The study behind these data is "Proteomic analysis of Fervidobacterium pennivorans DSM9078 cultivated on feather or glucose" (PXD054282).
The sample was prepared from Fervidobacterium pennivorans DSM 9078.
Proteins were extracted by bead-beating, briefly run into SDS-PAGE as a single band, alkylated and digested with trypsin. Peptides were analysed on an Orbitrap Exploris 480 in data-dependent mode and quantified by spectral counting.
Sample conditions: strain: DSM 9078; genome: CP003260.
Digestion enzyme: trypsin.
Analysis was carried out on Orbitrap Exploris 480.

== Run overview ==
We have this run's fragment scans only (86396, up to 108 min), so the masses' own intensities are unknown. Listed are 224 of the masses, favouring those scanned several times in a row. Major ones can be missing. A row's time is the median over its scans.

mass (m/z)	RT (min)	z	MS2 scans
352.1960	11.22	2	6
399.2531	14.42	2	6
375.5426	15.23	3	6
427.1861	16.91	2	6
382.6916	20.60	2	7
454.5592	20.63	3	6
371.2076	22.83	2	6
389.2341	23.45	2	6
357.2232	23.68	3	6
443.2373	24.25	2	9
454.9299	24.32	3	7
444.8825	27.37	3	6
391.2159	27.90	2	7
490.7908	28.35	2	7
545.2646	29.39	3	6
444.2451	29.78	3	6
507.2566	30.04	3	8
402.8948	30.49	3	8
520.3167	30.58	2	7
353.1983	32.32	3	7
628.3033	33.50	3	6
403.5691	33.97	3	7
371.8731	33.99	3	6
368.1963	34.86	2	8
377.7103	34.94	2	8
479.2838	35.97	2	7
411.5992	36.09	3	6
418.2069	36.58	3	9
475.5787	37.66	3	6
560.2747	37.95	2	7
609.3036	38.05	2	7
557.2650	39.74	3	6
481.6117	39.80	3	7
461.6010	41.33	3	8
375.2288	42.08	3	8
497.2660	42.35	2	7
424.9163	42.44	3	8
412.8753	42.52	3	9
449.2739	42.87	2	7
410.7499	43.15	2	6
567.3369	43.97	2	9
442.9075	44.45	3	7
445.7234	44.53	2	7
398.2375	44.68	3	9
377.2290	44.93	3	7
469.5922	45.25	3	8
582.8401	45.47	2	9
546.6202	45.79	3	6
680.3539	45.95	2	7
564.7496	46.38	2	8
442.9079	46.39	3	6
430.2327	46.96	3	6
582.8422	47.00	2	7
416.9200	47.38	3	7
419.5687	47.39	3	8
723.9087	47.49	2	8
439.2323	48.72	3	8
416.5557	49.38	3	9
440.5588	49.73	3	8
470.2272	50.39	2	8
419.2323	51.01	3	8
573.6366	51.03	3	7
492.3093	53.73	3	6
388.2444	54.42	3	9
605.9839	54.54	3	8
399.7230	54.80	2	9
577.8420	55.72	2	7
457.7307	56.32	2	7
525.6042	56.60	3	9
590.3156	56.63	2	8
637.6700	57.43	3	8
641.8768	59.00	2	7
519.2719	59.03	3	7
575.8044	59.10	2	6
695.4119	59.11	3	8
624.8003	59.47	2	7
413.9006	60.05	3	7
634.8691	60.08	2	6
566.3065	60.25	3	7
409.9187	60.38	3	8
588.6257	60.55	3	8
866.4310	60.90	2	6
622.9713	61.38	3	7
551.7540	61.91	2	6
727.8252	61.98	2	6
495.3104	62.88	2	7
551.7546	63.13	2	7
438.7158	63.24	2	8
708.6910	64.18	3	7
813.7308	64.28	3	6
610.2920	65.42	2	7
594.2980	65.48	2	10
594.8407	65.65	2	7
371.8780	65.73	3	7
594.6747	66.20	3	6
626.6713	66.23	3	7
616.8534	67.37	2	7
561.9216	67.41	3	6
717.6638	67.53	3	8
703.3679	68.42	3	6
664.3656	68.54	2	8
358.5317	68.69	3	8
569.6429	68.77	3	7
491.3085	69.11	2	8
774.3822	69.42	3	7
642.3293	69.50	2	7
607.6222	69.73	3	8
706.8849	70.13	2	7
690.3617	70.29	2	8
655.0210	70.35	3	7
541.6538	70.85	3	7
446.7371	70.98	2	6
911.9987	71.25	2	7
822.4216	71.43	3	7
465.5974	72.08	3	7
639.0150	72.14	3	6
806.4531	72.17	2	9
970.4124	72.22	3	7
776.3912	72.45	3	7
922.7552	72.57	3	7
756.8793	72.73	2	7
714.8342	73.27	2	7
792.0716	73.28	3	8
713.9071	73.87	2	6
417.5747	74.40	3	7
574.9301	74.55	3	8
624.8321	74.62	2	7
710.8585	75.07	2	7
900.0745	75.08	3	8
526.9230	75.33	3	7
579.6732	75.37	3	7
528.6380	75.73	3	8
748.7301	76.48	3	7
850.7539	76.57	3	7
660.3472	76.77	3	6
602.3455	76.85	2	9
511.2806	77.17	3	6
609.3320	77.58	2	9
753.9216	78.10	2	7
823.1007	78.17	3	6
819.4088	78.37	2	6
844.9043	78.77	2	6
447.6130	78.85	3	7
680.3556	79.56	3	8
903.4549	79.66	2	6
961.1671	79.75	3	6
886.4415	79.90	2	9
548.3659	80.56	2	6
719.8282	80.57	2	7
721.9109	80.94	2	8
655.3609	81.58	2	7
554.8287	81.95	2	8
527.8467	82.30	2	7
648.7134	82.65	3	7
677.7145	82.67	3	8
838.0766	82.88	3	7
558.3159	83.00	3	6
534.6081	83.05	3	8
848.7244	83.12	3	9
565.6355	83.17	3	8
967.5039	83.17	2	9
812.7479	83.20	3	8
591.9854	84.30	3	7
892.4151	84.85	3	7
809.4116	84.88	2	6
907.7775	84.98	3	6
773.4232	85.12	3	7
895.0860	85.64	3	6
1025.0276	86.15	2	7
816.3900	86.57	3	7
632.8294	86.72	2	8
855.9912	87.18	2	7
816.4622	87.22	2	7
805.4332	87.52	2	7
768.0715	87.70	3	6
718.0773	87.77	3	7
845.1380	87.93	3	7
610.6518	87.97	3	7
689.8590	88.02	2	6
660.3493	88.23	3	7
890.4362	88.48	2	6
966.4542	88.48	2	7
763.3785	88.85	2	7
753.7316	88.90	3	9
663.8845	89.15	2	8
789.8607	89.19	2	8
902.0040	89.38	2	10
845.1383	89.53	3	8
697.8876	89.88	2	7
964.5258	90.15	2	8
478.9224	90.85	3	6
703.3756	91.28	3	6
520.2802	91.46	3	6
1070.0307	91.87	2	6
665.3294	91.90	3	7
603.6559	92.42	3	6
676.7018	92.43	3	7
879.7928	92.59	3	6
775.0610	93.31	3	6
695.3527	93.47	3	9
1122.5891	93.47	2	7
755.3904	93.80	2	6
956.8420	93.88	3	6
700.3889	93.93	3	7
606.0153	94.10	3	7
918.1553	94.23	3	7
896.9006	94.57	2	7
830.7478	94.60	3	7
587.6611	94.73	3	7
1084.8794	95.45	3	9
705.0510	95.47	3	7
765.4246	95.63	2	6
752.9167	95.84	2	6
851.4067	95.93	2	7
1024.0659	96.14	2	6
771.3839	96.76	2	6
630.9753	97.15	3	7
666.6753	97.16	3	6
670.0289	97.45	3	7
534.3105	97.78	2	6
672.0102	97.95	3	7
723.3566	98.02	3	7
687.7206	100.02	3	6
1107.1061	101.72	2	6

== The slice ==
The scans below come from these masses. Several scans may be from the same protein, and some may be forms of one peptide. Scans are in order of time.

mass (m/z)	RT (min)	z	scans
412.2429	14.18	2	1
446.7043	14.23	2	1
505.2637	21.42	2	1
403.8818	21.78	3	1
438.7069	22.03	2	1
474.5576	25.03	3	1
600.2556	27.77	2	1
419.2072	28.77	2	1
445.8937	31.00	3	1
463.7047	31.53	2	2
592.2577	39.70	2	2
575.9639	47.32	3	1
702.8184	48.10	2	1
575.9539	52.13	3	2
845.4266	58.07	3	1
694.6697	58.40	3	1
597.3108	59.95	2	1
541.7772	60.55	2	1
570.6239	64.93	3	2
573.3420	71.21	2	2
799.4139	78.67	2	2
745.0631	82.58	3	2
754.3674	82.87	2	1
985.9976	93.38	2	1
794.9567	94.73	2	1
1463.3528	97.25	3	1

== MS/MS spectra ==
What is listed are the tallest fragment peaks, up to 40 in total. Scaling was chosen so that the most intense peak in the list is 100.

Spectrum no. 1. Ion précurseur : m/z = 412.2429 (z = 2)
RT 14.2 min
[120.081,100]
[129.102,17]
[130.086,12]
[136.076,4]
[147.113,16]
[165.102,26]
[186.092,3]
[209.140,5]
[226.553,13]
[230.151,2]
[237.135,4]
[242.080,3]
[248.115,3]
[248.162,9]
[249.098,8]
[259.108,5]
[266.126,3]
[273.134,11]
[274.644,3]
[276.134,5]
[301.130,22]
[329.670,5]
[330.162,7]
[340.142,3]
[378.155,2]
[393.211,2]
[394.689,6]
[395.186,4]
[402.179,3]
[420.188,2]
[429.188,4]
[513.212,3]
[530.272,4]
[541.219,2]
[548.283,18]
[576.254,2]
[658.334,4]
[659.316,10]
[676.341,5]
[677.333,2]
Ion assignments: none
Match: unknown

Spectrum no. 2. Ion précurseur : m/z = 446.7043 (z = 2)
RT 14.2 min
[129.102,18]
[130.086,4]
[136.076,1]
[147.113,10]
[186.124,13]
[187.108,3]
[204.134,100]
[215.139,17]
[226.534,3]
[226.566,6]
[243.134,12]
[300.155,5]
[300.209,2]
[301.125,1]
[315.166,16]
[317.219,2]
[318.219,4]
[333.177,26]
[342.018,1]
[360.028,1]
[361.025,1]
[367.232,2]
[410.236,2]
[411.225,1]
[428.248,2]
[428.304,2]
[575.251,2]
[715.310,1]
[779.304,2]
Ion assignments:
y1	147.11
y2	204.13
y6	575.25
y8	779.30
y1-H2O	129.10
y1-NH3	130.09
y2-H2O	186.12
y2-NH3	187.11
Match: IGM(ox)GPC(cam)GGK
Probability: 0.98
Source protein: Thioredoxin reductase (Ferpe_0870, H9UBU1)

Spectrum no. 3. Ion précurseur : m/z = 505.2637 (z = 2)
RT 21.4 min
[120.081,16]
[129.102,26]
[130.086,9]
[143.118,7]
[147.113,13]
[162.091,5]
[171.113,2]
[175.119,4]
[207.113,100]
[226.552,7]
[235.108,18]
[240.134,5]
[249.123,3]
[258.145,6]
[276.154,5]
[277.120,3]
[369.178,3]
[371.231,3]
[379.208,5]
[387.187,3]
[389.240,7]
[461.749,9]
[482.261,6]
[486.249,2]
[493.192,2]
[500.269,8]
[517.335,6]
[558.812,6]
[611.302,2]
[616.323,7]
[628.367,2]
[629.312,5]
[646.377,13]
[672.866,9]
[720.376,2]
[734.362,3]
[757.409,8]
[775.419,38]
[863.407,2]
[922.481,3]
Ion assignments:
y1	147.11
y2	276.15
y3	389.24
y4	517.34
y5	646.38
y6	775.42
y7	922.48
y7++	461.75
b2	235.11
b4	493.19
b7	863.41
y1-H2O	129.10
y1-NH3	130.09
y2-H2O	258.15
y3-H2O	371.23
y5-H2O	628.37
y6-H2O	757.41
y6-H2O++	379.21
a2	207.11
FE-CO internal	249.12
FE internal	277.12
EEK-H2O internal	369.18
EEK internal	387.19
EEKI internal	500.27
imm(F)	120.08
Match: SFEEKIEK
Probability: 0.99
Source protein: Thioredoxin reductase (Ferpe_0870, H9UBU1)

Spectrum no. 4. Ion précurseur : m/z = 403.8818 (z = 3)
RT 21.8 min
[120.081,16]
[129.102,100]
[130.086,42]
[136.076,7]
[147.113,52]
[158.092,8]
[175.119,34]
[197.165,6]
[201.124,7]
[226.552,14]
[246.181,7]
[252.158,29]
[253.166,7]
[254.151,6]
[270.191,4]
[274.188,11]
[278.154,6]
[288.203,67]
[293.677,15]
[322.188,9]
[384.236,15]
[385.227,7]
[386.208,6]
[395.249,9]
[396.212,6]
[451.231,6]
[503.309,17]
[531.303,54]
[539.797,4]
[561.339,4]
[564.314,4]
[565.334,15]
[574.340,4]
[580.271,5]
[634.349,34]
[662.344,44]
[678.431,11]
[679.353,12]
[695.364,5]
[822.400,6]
Ion assignments:
y1	175.12
y2	322.19
y3	451.23
y4	580.27
y6	822.40
y8++	539.80
y1-NH3	158.09
imm(F)	120.08
Match: MKKELEEFR
Probability: 0.90
Source protein: Thioredoxin reductase (Ferpe_0870, H9UBU1)

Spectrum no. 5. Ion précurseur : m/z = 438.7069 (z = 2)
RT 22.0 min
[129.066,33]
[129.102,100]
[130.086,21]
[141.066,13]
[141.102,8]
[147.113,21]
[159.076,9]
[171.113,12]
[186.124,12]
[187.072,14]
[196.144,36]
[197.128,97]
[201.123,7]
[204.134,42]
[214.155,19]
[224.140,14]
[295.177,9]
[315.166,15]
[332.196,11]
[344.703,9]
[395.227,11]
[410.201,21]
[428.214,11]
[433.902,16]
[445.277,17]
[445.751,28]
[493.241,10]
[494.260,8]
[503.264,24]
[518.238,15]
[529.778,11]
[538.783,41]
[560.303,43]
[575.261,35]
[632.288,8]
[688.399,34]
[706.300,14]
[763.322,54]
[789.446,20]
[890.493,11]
Compared with scan 2, this peptide measures about 15.99 Da lighter. Recurring here: scan 2's y1, y2 and y6. Shifted by that mass: scan 2's y8 to 763.32.
Ion assignments:
y1	147.11
y2	204.13
y5	518.24
y6	575.26
y7	706.30
y8	763.32
b2	171.11
y1-H2O	129.10
y1-NH3	130.09
y2-H2O	186.12
Match: IGMGPC(cam)GGK
Probability: 0.99
Source protein: Thioredoxin reductase (Ferpe_0870, H9UBU1)

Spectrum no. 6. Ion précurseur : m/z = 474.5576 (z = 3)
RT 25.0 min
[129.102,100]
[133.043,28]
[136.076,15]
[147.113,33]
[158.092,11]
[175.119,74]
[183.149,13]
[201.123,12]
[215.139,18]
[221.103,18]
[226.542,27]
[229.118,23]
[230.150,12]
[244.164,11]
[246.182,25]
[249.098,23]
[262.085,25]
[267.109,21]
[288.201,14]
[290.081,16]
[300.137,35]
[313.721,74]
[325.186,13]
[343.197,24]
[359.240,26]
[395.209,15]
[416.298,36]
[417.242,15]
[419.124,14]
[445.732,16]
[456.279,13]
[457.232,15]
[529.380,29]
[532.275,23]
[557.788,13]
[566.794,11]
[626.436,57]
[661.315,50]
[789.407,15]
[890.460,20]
Ion assignments:
y1	175.12
y3	417.24
y4	532.28
y5	661.32
y6	789.41
y6++	395.21
y7	890.46
y7++	445.73
y9++	566.79
b2	290.08
b3	419.12
y1-NH3	158.09
y9-H2O++	557.79
a1	133.04
a2	262.09
Match: C(cam)EEITKEDIER
Probability: 0.99
Source protein: Thioredoxin reductase (Ferpe_0870, H9UBU1)

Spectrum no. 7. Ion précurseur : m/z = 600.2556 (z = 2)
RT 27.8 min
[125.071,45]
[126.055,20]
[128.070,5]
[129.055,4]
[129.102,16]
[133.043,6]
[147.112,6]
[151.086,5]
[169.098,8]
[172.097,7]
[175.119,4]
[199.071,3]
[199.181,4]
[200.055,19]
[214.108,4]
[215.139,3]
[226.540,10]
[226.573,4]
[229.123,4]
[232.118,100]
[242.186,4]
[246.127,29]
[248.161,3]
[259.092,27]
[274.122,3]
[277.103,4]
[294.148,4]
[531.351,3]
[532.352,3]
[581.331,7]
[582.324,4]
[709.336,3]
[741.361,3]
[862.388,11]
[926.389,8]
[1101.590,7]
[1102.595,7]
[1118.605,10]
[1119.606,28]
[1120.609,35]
Ion assignments:
y1	147.11
y2	294.15
y6	709.34
y8	926.39
b2	274.12
y1-H2O	129.10
y8-CH4SO	862.39
a1	133.04
a2	246.13
Match: C(cam)IGC(cam)GVC(cam)VM(ox)K
Probability: 0.90
Source protein: Thioredoxin reductase (Ferpe_0870, H9UBU1)

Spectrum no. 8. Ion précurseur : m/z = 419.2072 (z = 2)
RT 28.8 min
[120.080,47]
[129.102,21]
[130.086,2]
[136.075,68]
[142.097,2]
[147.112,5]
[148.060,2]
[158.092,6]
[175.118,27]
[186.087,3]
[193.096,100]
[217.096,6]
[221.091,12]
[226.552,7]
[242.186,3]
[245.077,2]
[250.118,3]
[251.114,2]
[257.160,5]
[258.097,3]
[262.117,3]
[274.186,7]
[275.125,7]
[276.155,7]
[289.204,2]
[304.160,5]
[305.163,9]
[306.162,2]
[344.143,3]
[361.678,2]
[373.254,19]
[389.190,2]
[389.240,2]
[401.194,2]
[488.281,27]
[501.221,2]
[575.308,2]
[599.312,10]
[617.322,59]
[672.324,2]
Ion assignments:
y1	175.12
y2	274.19
y3	373.25
y4	488.28
y5	617.32
b2	221.09
y1-NH3	158.09
y2-NH3	257.16
y5-H2O	599.31
a2	193.10
ED internal	245.08
EDV internal	344.14
imm(Y)	136.08
Match: GYEDVVR
Probability: 0.90
Source protein: Thioredoxin reductase (Ferpe_0870, H9UBU1)

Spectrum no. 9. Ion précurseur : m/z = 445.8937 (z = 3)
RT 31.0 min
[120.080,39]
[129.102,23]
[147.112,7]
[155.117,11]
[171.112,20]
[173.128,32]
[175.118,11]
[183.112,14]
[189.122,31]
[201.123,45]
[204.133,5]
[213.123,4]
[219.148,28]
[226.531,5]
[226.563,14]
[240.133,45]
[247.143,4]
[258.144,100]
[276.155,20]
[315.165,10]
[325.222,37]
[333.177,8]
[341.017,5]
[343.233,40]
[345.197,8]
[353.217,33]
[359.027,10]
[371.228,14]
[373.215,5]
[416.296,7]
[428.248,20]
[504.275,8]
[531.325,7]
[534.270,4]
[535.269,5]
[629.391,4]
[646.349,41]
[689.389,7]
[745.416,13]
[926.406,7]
Ion assignments:
y1	175.12
y7	926.41
imm(F)	120.08
Match: IPAKSDEFIC(cam)R
Probability: 0.60
Source protein: Thioredoxin reductase (Ferpe_0870, H9UBU1), if the peptide is right

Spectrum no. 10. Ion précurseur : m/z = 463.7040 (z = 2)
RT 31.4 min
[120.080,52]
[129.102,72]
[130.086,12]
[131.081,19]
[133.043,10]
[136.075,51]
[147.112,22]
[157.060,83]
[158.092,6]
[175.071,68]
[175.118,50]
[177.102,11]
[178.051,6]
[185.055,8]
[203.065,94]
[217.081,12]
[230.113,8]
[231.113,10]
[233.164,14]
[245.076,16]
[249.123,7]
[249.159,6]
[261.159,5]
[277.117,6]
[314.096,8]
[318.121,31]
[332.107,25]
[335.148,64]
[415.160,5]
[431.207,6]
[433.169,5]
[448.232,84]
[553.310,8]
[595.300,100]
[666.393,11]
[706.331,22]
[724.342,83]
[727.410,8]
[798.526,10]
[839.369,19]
Ion assignments:
y1	175.12
y2	335.15
y3	448.23
y4	595.30
y5	724.34
y6	839.37
b2	203.07
b3	332.11
y1-NH3	158.09
y2-NH3	318.12
y3-NH3	431.21
y5-H2O	706.33
b2-H2O	185.06
b3-H2O	314.10
a2	175.07
DE-CO internal	217.08
FI-CO internal	233.16
DE internal	245.08
EF-CO internal	249.12
FI internal	261.16
EF internal	277.12
imm(F)	120.08
imm(C(cam))	133.04
Match: SDEFIC(cam)R
Probability: 0.99
Source protein: Thioredoxin reductase (Ferpe_0870, H9UBU1)

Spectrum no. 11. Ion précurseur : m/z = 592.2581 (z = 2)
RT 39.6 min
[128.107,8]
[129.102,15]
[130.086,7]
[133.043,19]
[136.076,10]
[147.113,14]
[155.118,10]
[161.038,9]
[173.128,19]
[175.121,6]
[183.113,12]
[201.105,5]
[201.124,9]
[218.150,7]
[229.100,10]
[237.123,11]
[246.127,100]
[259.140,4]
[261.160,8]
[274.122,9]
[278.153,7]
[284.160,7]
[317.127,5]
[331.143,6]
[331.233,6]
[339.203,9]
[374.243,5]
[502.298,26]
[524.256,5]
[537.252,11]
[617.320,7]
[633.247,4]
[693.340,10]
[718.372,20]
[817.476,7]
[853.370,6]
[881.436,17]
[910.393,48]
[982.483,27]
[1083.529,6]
Compared with scan 7, this peptide measures about 15.99 Da lighter. The peaks in common include that scan's b2 and y1. Moved by the same mass: that scan's y2 to 278.15, y6 to 693.34, y8 to 910.39.
Ion assignments:
y1	147.11
y2	278.15
y4	537.25
y6	693.34
y7	853.37
y8	910.39
b2	274.12
b3	331.14
y1-H2O	129.10
y1-NH3	130.09
a1	133.04
a2	246.13
C(cam)GV internal	317.13
Match: C(cam)IGC(cam)GVC(cam)VMK
Probability: 0.99
Source protein: Thioredoxin reductase (Ferpe_0870, H9UBU1)

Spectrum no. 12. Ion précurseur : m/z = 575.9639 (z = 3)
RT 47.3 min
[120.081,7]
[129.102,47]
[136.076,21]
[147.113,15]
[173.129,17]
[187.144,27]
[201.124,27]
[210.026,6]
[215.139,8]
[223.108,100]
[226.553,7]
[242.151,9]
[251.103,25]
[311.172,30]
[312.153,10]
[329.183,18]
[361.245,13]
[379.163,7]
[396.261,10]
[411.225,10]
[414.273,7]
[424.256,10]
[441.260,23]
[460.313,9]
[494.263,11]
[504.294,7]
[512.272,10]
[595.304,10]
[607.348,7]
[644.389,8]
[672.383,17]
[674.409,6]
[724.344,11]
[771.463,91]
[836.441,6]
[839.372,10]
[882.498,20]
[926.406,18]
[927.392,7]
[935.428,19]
Compared with scan 10, the neutral mass is about 799.48 Da heavier. Recurring here: scan 10's y4, y5 and y6.
Ion assignments:
y4	595.30
y5	724.34
y6	839.37
y7	926.41
b4	504.29
b6	672.38
a6	644.39
imm(F)	120.08
Match: SFRIPAKSDEFIC(cam)R
Probability: 0.90
Source protein: Thioredoxin reductase (Ferpe_0870, H9UBU1)

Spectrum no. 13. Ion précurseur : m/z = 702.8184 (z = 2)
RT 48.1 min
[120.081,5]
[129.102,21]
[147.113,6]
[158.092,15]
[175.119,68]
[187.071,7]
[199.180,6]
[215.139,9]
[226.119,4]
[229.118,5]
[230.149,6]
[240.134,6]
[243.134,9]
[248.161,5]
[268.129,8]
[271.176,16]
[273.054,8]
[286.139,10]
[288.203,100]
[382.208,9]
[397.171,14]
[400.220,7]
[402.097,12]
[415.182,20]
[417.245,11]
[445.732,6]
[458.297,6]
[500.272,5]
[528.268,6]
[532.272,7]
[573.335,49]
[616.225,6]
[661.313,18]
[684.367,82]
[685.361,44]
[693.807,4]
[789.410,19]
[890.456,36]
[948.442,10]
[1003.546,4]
Compared with scan 6, the neutral mass is about 17.03 Da lighter. Recurring here: that scan's y1, y3, y4, y5, y6, y7 and y7++. Shifted by that mass: scan 6's b2 to 273.05, b3 to 402.10.
Ion assignments:
y1	175.12
y3	417.25
y4	532.27
y5	661.31
y6	789.41
y7	890.46
y7++	445.73
y8	1003.55
b2	273.05
b3	402.10
b5	616.23
y1-NH3	158.09
y3-NH3	400.22
precursor-H2O++	693.81
Match: C(pyrocam)EEITKEDIER
Probability: 0.70
Source protein: Thioredoxin reductase (Ferpe_0870, H9UBU1), if the peptide is right

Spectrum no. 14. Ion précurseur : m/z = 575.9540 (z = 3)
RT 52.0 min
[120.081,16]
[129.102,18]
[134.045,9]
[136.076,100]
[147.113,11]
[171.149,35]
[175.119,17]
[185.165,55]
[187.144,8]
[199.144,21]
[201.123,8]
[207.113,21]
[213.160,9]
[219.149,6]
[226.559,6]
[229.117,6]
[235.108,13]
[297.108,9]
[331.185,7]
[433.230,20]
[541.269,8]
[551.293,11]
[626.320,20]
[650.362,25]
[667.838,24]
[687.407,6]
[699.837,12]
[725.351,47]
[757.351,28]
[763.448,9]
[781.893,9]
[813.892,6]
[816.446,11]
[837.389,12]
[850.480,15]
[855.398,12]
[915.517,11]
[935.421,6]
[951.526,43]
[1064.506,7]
Ion assignments:
y1	175.12
y6++	433.23
y8++	541.27
y10++	626.32
y11++	699.84
y12++	757.35
y13++	813.89
b2	213.16
y8-NH3	1064.51
y11-CH4SO++	667.84
y12-CH4SO++	725.35
y13-CH4SO++	781.89
a2	185.17
imm(Y)	136.08
Match: VIDM(ox)GITDYEELRR
Probability: 0.99
Source protein: Thioredoxin reductase (Ferpe_0870, H9UBU1)

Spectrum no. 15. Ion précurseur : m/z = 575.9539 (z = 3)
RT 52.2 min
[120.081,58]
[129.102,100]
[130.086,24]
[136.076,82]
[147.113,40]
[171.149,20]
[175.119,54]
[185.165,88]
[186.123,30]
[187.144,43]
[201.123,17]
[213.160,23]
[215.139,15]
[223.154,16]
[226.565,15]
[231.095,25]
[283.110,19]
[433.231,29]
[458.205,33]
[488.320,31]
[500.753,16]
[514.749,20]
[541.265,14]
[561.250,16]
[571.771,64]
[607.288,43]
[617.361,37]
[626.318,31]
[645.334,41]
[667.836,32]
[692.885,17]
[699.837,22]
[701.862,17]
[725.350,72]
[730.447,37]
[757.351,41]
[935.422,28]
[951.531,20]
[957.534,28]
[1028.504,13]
Same precursor as scan 14 and at about the same time. The peaks in common include that scan's b2, y1, y6++, y8++, y10++, y11++ and y12++.
Ion assignments:
y1	175.12
y6++	433.23
y8++	541.27
y10++	626.32
y11++	699.84
y12++	757.35
b2	213.16
b6	645.33
y11-CH4SO++	667.84
y12-CH4SO++	725.35
a2	185.17
imm(Y)	136.08
Match: VIDM(ox)GITDYEELRR
Probability: 0.90
Source protein: Thioredoxin reductase (Ferpe_0870, H9UBU1)

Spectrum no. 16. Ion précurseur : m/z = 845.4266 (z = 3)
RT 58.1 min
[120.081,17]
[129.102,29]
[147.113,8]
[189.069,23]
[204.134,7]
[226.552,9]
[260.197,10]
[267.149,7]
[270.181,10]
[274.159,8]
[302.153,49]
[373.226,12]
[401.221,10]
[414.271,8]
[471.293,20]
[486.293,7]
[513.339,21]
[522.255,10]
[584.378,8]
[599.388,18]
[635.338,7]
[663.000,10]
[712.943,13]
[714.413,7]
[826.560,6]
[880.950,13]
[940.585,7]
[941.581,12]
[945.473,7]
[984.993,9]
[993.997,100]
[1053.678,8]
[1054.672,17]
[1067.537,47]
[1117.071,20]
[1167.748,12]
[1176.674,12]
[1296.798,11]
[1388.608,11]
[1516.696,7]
Ion assignments:
y1	147.11
y2	204.13
y4	414.27
y5	471.29
y6	599.39
y7	714.41
y16++	880.95
y17++	945.47
y18++	994.00
y19++	1067.54
y20++	1117.07
b2	189.07
b3	302.15
b4	401.22
y1-H2O	129.10
y18-H2O++	984.99
a3	274.16
a4	373.23
GIV internal	270.18
imm(F)	120.08
Match: MGIVFPEGGYREEQQVDKGPIGK
Probability: 0.50
Could also be: MGIVFPEGGYREEQQVDKGPLGK (0.50)
The sequence fits with Ile and with Leu.
Source protein: Thioredoxin reductase (Ferpe_0870, H9UBU1)

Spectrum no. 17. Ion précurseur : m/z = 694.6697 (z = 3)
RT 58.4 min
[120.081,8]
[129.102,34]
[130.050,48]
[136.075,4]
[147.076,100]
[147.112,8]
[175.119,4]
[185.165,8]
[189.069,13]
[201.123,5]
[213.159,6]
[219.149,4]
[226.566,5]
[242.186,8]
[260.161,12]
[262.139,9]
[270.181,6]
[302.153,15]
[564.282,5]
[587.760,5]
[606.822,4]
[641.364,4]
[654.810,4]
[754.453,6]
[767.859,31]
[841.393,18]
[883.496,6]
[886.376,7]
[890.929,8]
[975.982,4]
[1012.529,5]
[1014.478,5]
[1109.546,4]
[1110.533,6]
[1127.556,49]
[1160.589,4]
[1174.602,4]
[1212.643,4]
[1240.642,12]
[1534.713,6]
Ion assignments:
y1	147.11
y2	262.14
y11++	654.81
y13	1534.71
y13++	767.86
y14++	841.39
y15++	890.93
y17++	975.98
b2	189.07
b3	302.15
y1-H2O	129.10
y8-NH3	1014.48
GIV internal	270.18
imm(F)	120.08
imm(Y)	136.08
Match: MGIVFPEGGYREEQQVDK
Probability: 0.90
Source protein: Thioredoxin reductase (Ferpe_0870, H9UBU1)

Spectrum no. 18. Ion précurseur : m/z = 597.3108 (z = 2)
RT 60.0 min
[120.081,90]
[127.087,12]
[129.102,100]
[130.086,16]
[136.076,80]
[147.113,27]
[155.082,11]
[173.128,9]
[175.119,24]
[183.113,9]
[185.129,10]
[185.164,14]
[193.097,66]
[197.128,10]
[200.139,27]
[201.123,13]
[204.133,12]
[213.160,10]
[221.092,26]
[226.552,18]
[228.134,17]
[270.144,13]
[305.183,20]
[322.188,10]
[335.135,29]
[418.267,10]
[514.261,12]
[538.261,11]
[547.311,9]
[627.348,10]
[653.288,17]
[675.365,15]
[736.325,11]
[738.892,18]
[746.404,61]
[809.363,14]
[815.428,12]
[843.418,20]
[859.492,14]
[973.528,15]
Ion assignments:
y1	147.11
y2	204.13
y3	305.18
y4	418.27
y5	547.31
y6	675.37
y7	746.40
y8	859.49
y9	973.53
b2	221.09
b3	335.14
y1-H2O	129.10
y1-NH3	130.09
a2	193.10
IA internal	185.13
NI-CO internal	200.14
NI internal	228.13
imm(Y)	136.08
Match: GYNIAQELTGK
Probability: 0.99
Source protein: Thioredoxin reductase (Ferpe_0870, H9UBU1)

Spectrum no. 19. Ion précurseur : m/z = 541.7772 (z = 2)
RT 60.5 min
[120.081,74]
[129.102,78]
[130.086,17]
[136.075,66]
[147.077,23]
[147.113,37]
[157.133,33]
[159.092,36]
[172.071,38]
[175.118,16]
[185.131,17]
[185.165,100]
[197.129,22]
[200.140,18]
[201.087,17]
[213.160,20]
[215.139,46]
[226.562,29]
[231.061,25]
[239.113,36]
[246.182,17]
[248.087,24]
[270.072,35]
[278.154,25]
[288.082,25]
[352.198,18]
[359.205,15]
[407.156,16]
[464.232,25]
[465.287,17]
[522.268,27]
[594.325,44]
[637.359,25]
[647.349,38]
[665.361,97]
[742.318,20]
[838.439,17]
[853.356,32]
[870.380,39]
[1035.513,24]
Ion assignments:
y2	248.09
b2	239.11
b3	352.20
b4	465.29
b5	594.33
b6	665.36
y2-NH3	231.06
y3-NH3	288.08
b6-H2O	647.35
Match: HTILEAIGND
Probability: 0.99
Source protein: Thioredoxin reductase (Ferpe_0870, H9UBU1)

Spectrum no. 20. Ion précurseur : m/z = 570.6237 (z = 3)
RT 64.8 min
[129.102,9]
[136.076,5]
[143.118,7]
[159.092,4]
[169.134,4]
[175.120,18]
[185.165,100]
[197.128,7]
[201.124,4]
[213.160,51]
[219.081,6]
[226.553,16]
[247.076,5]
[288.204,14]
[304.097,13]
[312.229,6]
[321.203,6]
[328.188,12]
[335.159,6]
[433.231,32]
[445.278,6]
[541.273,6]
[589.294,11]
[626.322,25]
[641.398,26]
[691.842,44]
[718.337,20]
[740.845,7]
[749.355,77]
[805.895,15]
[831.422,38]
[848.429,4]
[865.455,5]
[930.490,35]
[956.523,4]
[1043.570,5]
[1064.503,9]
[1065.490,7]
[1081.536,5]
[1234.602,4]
Compared with scan 15, this peptide measures about 15.99 Da lighter. The peaks in common include that scan's b2, y1, y6++, y8++ and y10++. Shifted by that mass, divided by the ion's charge: scan 15's y11++ to 691.84, y12++ to 749.36.
Ion assignments:
y1	175.12
y6	865.46
y6++	433.23
y8	1081.54
y8++	541.27
y10++	626.32
y11++	691.84
y12++	749.36
y13++	805.90
b2	213.16
b3	328.19
y6-NH3	848.43
y8-NH3	1064.50
y9-NH3++	589.29
y10-NH3	1234.60
y12-NH3++	740.85
a2	185.17
DM-CO internal	219.08
DM internal	247.08
DMG internal	304.10
imm(Y)	136.08
Match: VIDMGITDYEELRR
Probability: 0.99
Source protein: Thioredoxin reductase (Ferpe_0870, H9UBU1)

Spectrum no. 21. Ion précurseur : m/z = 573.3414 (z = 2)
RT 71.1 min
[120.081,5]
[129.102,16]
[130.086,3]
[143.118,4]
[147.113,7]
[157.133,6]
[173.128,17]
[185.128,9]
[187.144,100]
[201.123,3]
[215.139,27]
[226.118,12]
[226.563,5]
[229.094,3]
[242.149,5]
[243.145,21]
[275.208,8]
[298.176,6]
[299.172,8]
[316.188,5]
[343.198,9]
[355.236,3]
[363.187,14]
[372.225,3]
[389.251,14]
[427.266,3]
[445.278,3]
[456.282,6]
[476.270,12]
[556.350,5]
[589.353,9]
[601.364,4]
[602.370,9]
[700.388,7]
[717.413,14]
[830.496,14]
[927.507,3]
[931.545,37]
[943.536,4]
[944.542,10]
Ion assignments:
y1	147.11
y3	363.19
y4	476.27
y5	589.35
y6	717.41
y7	830.50
y8	931.55
b2	215.14
b3	316.19
y1-H2O	129.10
y1-NH3	130.09
y6-NH3	700.39
b3-H2O	298.18
a2	187.14
LS-CO internal	173.13
LS internal	201.12
LQ internal	242.15
TLQ internal	343.20
LQI internal	355.24
LTLQ internal	456.28
Match: TLTLQILSEK
Probability: 0.99
Source protein: Thioredoxin reductase (Ferpe_0870, H9UBU1)

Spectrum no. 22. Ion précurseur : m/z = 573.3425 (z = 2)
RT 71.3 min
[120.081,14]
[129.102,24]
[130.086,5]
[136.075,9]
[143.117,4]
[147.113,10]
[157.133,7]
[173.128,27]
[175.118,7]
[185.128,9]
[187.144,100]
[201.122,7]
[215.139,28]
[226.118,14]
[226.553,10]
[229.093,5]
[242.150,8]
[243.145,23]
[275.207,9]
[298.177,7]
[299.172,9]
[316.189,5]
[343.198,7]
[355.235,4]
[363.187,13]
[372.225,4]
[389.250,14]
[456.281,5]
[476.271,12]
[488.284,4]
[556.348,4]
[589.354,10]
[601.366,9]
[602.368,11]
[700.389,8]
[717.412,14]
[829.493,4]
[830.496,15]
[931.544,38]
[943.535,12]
The same precursor as scan 21 and at about the same time. The peaks in common include scan 21's b3, y1, y3, y4, y5, y6, y7 and y8.
Ion assignments:
y1	147.11
y3	363.19
y4	476.27
y5	589.35
y6	717.41
y7	830.50
y8	931.54
b2	215.14
b3	316.19
y1-H2O	129.10
y1-NH3	130.09
y6-NH3	700.39
b3-H2O	298.18
a2	187.14
LS-CO internal	173.13
LS internal	201.12
LQ internal	242.15
TLQ internal	343.20
LQI internal	355.24
LTLQ internal	456.28
Match: TLTLQILSEK
Probability: 0.99
Source protein: Thioredoxin reductase (Ferpe_0870, H9UBU1)

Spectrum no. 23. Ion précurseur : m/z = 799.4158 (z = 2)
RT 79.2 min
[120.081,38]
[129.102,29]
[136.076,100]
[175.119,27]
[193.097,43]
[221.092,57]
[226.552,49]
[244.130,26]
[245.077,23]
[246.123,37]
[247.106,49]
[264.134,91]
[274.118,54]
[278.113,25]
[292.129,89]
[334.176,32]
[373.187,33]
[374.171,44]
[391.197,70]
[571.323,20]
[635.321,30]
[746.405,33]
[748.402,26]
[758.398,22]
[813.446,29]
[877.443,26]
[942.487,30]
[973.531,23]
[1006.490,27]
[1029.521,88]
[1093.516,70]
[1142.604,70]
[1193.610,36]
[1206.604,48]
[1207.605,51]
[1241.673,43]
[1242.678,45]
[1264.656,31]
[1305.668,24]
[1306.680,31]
Against scan 18, this peptide measures about 404.21 Da heavier. Recurring here: scan 18's b2, y7 and y9.
Ion assignments:
y7	746.41
y9	973.53
y11	1193.61
y12	1264.66
b2	221.09
b3	334.18
y1-H2O	129.10
a2	193.10
AGY internal	292.13
YNI internal	391.20
imm(Y)	136.08
Match: GYIAGYNIAQELTGK
Probability: 0.85
Source protein: Thioredoxin reductase (Ferpe_0870, H9UBU1)

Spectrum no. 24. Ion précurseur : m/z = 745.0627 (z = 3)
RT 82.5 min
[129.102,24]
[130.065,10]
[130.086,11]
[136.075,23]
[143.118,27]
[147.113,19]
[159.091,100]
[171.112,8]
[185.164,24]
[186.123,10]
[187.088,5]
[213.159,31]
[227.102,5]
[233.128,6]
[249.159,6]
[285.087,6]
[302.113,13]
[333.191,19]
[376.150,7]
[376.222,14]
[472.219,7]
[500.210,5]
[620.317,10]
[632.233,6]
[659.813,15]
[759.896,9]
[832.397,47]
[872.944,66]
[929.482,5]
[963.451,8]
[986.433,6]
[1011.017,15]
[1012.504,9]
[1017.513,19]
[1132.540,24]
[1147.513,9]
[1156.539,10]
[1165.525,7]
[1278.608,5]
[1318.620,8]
Ion assignments:
y13++	759.90
y15++	872.94
y16++	929.48
y17++	1011.02
b2	213.16
b3	376.22
y8-NH3	1012.50
a2	185.16
imm(Y)	136.08
Match: LVYIPELGGYVPLRNENMR
Probability: 0.60
Source protein: Thioredoxin reductase (Ferpe_0870, H9UBU1), if the peptide is right

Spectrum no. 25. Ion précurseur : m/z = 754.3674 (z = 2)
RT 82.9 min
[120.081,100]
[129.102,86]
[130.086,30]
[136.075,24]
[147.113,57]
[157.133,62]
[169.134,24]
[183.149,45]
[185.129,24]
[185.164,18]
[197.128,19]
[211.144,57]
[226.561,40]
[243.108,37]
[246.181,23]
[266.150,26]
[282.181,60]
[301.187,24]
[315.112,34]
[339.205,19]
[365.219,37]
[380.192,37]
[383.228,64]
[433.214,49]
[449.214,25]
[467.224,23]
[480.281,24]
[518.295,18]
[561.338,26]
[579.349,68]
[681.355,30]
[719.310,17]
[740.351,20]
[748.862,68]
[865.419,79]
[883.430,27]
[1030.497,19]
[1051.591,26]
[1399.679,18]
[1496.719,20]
Ion assignments: none
Match: no peptide assigned

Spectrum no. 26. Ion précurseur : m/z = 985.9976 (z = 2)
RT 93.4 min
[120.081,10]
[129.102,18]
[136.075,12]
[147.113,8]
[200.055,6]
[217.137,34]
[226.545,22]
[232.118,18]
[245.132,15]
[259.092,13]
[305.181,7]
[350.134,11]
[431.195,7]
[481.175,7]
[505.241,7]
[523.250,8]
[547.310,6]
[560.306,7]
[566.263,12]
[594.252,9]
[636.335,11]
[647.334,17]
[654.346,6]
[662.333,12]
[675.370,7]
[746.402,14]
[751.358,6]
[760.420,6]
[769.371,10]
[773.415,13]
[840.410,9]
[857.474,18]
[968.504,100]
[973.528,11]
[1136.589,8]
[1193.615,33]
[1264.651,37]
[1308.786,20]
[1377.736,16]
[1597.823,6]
Compared with scan 23, this peptide measures about 373.16 Da heavier. Shared peaks include that scan's y7, y9, y11 and y12. Shifted by that mass: that scan's b2 to 594.25 (b5 here).
Ion assignments:
y1	147.11
y3	305.18
y5	547.31
y6	675.37
y7	746.40
y9	973.53
y10	1136.59
y11	1193.62
y12	1264.65
y13	1377.74
y15	1597.82
b2	245.13
b4	431.20
b5	594.25
y1-H2O	129.10
a2	217.14
a5	566.26
EGY internal	350.13
imm(Y)	136.08
Match: MIEGYIAGYNIAQELTGK
Probability: 0.99
Source protein: Thioredoxin reductase (Ferpe_0870, H9UBU1)

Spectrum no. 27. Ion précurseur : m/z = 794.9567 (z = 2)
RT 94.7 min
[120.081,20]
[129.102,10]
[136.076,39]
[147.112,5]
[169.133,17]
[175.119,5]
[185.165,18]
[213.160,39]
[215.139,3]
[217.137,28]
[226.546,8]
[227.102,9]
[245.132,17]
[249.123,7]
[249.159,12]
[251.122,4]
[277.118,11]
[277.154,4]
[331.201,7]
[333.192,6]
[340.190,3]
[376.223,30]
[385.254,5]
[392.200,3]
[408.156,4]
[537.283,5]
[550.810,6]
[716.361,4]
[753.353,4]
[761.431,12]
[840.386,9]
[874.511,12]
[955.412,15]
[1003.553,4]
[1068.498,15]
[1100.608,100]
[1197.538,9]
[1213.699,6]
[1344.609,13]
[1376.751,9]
Ion assignments:
y1	175.12
y3	385.25
y7	761.43
y8	874.51
y9	1003.55
y10	1100.61
y10++	550.81
y11	1213.70
y12	1376.75
b2	213.16
b3	376.22
a2	185.17
PE internal	227.10
YI-CO internal	249.16
YI internal	277.15
imm(Y)	136.08
Match: LVYIPELGGYVPLR
Probability: 0.99
Source protein: Thioredoxin reductase (Ferpe_0870, H9UBU1)
Probable second peptide in the scan: IMFEIDSSEGFWK, charge 2, m/z 794.87; its peaks: y1 147.11, b2 245.13, y2 333.19, b3 392.20, y4 537.28, y6 753.35, y7 840.39, y8 955.41, y9 1068.50, y10 1197.54, y11 1344.61

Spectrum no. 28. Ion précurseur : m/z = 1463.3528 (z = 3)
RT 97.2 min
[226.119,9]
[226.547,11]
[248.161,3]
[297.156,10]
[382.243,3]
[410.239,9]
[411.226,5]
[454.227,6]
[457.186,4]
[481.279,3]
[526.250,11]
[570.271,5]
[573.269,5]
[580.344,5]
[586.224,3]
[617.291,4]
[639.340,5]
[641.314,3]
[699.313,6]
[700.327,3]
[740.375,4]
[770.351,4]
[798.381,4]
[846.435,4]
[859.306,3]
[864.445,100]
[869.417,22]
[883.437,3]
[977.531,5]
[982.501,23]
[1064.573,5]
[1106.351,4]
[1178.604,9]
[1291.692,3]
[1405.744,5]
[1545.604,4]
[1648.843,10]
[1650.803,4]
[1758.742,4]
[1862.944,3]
Ion assignments:
y2	248.16
y3	411.23
y4	526.25
y5	639.34
y7	864.45
y8	977.53
y9	1064.57
y10	1178.60
y11	1291.69
y12	1405.74
y14	1648.84
b5	573.27
b7	798.38
b8	869.42
b9	982.50
y7-H2O	846.44
PQ internal	226.12
PQA internal	297.16
PQAI internal	410.24
PQID internal	454.23
C(cam)PQA internal	457.19
PQIDY internal	617.29
Match: AVIEC(cam)PQAIPC(cam)NPC(cam)ETSC(cam)PTGAINVGWNINSIPQIDYTK
Probability: 0.90
Source protein: Thioredoxin reductase (Ferpe_0870, H9UBU1)

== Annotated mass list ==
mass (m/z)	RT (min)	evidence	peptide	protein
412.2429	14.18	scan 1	no label	-
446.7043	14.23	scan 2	IGM(ox)GPC(cam)GGK	Thioredoxin reductase (H9UBU1)
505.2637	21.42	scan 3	SFEEKIEK	Thioredoxin reductase (H9UBU1)
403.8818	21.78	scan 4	MKKELEEFR	Thioredoxin reductase (H9UBU1)
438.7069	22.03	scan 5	IGMGPC(cam)GGK	Thioredoxin reductase (H9UBU1)
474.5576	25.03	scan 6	C(cam)EEITKEDIER	Thioredoxin reductase (H9UBU1)
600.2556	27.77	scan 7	C(cam)IGC(cam)GVC(cam)VM(ox)K	Thioredoxin reductase (H9UBU1)
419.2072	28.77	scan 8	GYEDVVR	Thioredoxin reductase (H9UBU1)
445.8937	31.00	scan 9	IPAKSDEFIC(cam)R (uncertain)	Thioredoxin reductase (H9UBU1), if the peptide is right
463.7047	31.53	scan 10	SDEFIC(cam)R	Thioredoxin reductase (H9UBU1)
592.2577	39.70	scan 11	C(cam)IGC(cam)GVC(cam)VMK	Thioredoxin reductase (H9UBU1)
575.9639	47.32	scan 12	SFRIPAKSDEFIC(cam)R	Thioredoxin reductase (H9UBU1)
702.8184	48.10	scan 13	C(pyrocam)EEITKEDIER (uncertain)	Thioredoxin reductase (H9UBU1), if the peptide is right
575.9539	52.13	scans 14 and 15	VIDM(ox)GITDYEELRR	Thioredoxin reductase (H9UBU1)
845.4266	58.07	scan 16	MGIVFPEGGYREEQQVDKGPIGK (I or L uncertain)	Thioredoxin reductase (H9UBU1)
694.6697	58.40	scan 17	MGIVFPEGGYREEQQVDK	Thioredoxin reductase (H9UBU1)
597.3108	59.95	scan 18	GYNIAQELTGK	Thioredoxin reductase (H9UBU1)
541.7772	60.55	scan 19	HTILEAIGND	Thioredoxin reductase (H9UBU1)
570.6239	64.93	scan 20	VIDMGITDYEELRR	Thioredoxin reductase (H9UBU1)
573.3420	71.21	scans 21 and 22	TLTLQILSEK	Thioredoxin reductase (H9UBU1)
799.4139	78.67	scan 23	GYIAGYNIAQELTGK	Thioredoxin reductase (H9UBU1)
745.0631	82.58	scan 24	LVYIPELGGYVPLRNENMR (uncertain)	Thioredoxin reductase (H9UBU1), if the peptide is right
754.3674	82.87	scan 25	no label	-
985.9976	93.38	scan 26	MIEGYIAGYNIAQELTGK	Thioredoxin reductase (H9UBU1)
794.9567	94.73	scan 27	LVYIPELGGYVPLR	Thioredoxin reductase (H9UBU1)
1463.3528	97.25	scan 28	AVIEC(cam)PQAIPC(cam)NPC(cam)ETSC(cam)PTGAINVGWNINSIPQIDYTK	Thioredoxin reductase (H9UBU1)

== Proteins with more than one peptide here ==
- Scans 2, 3, 4, 5, 6, 7, 8, 10, 11, 12, 14, 15, 16, 17, 18, 19, 20, 21, 22, 23, 26, 27 and 28: 18 peptides of Thioredoxin reductase (Ferpe_0870, H9UBU1). These scans cover residues 211-220, 269-282, 309-343, 358-380, 383-431, 501-546, 550-558 and 562-571 of its 618 residues. Scans 9, 13 and 24 may belong here too.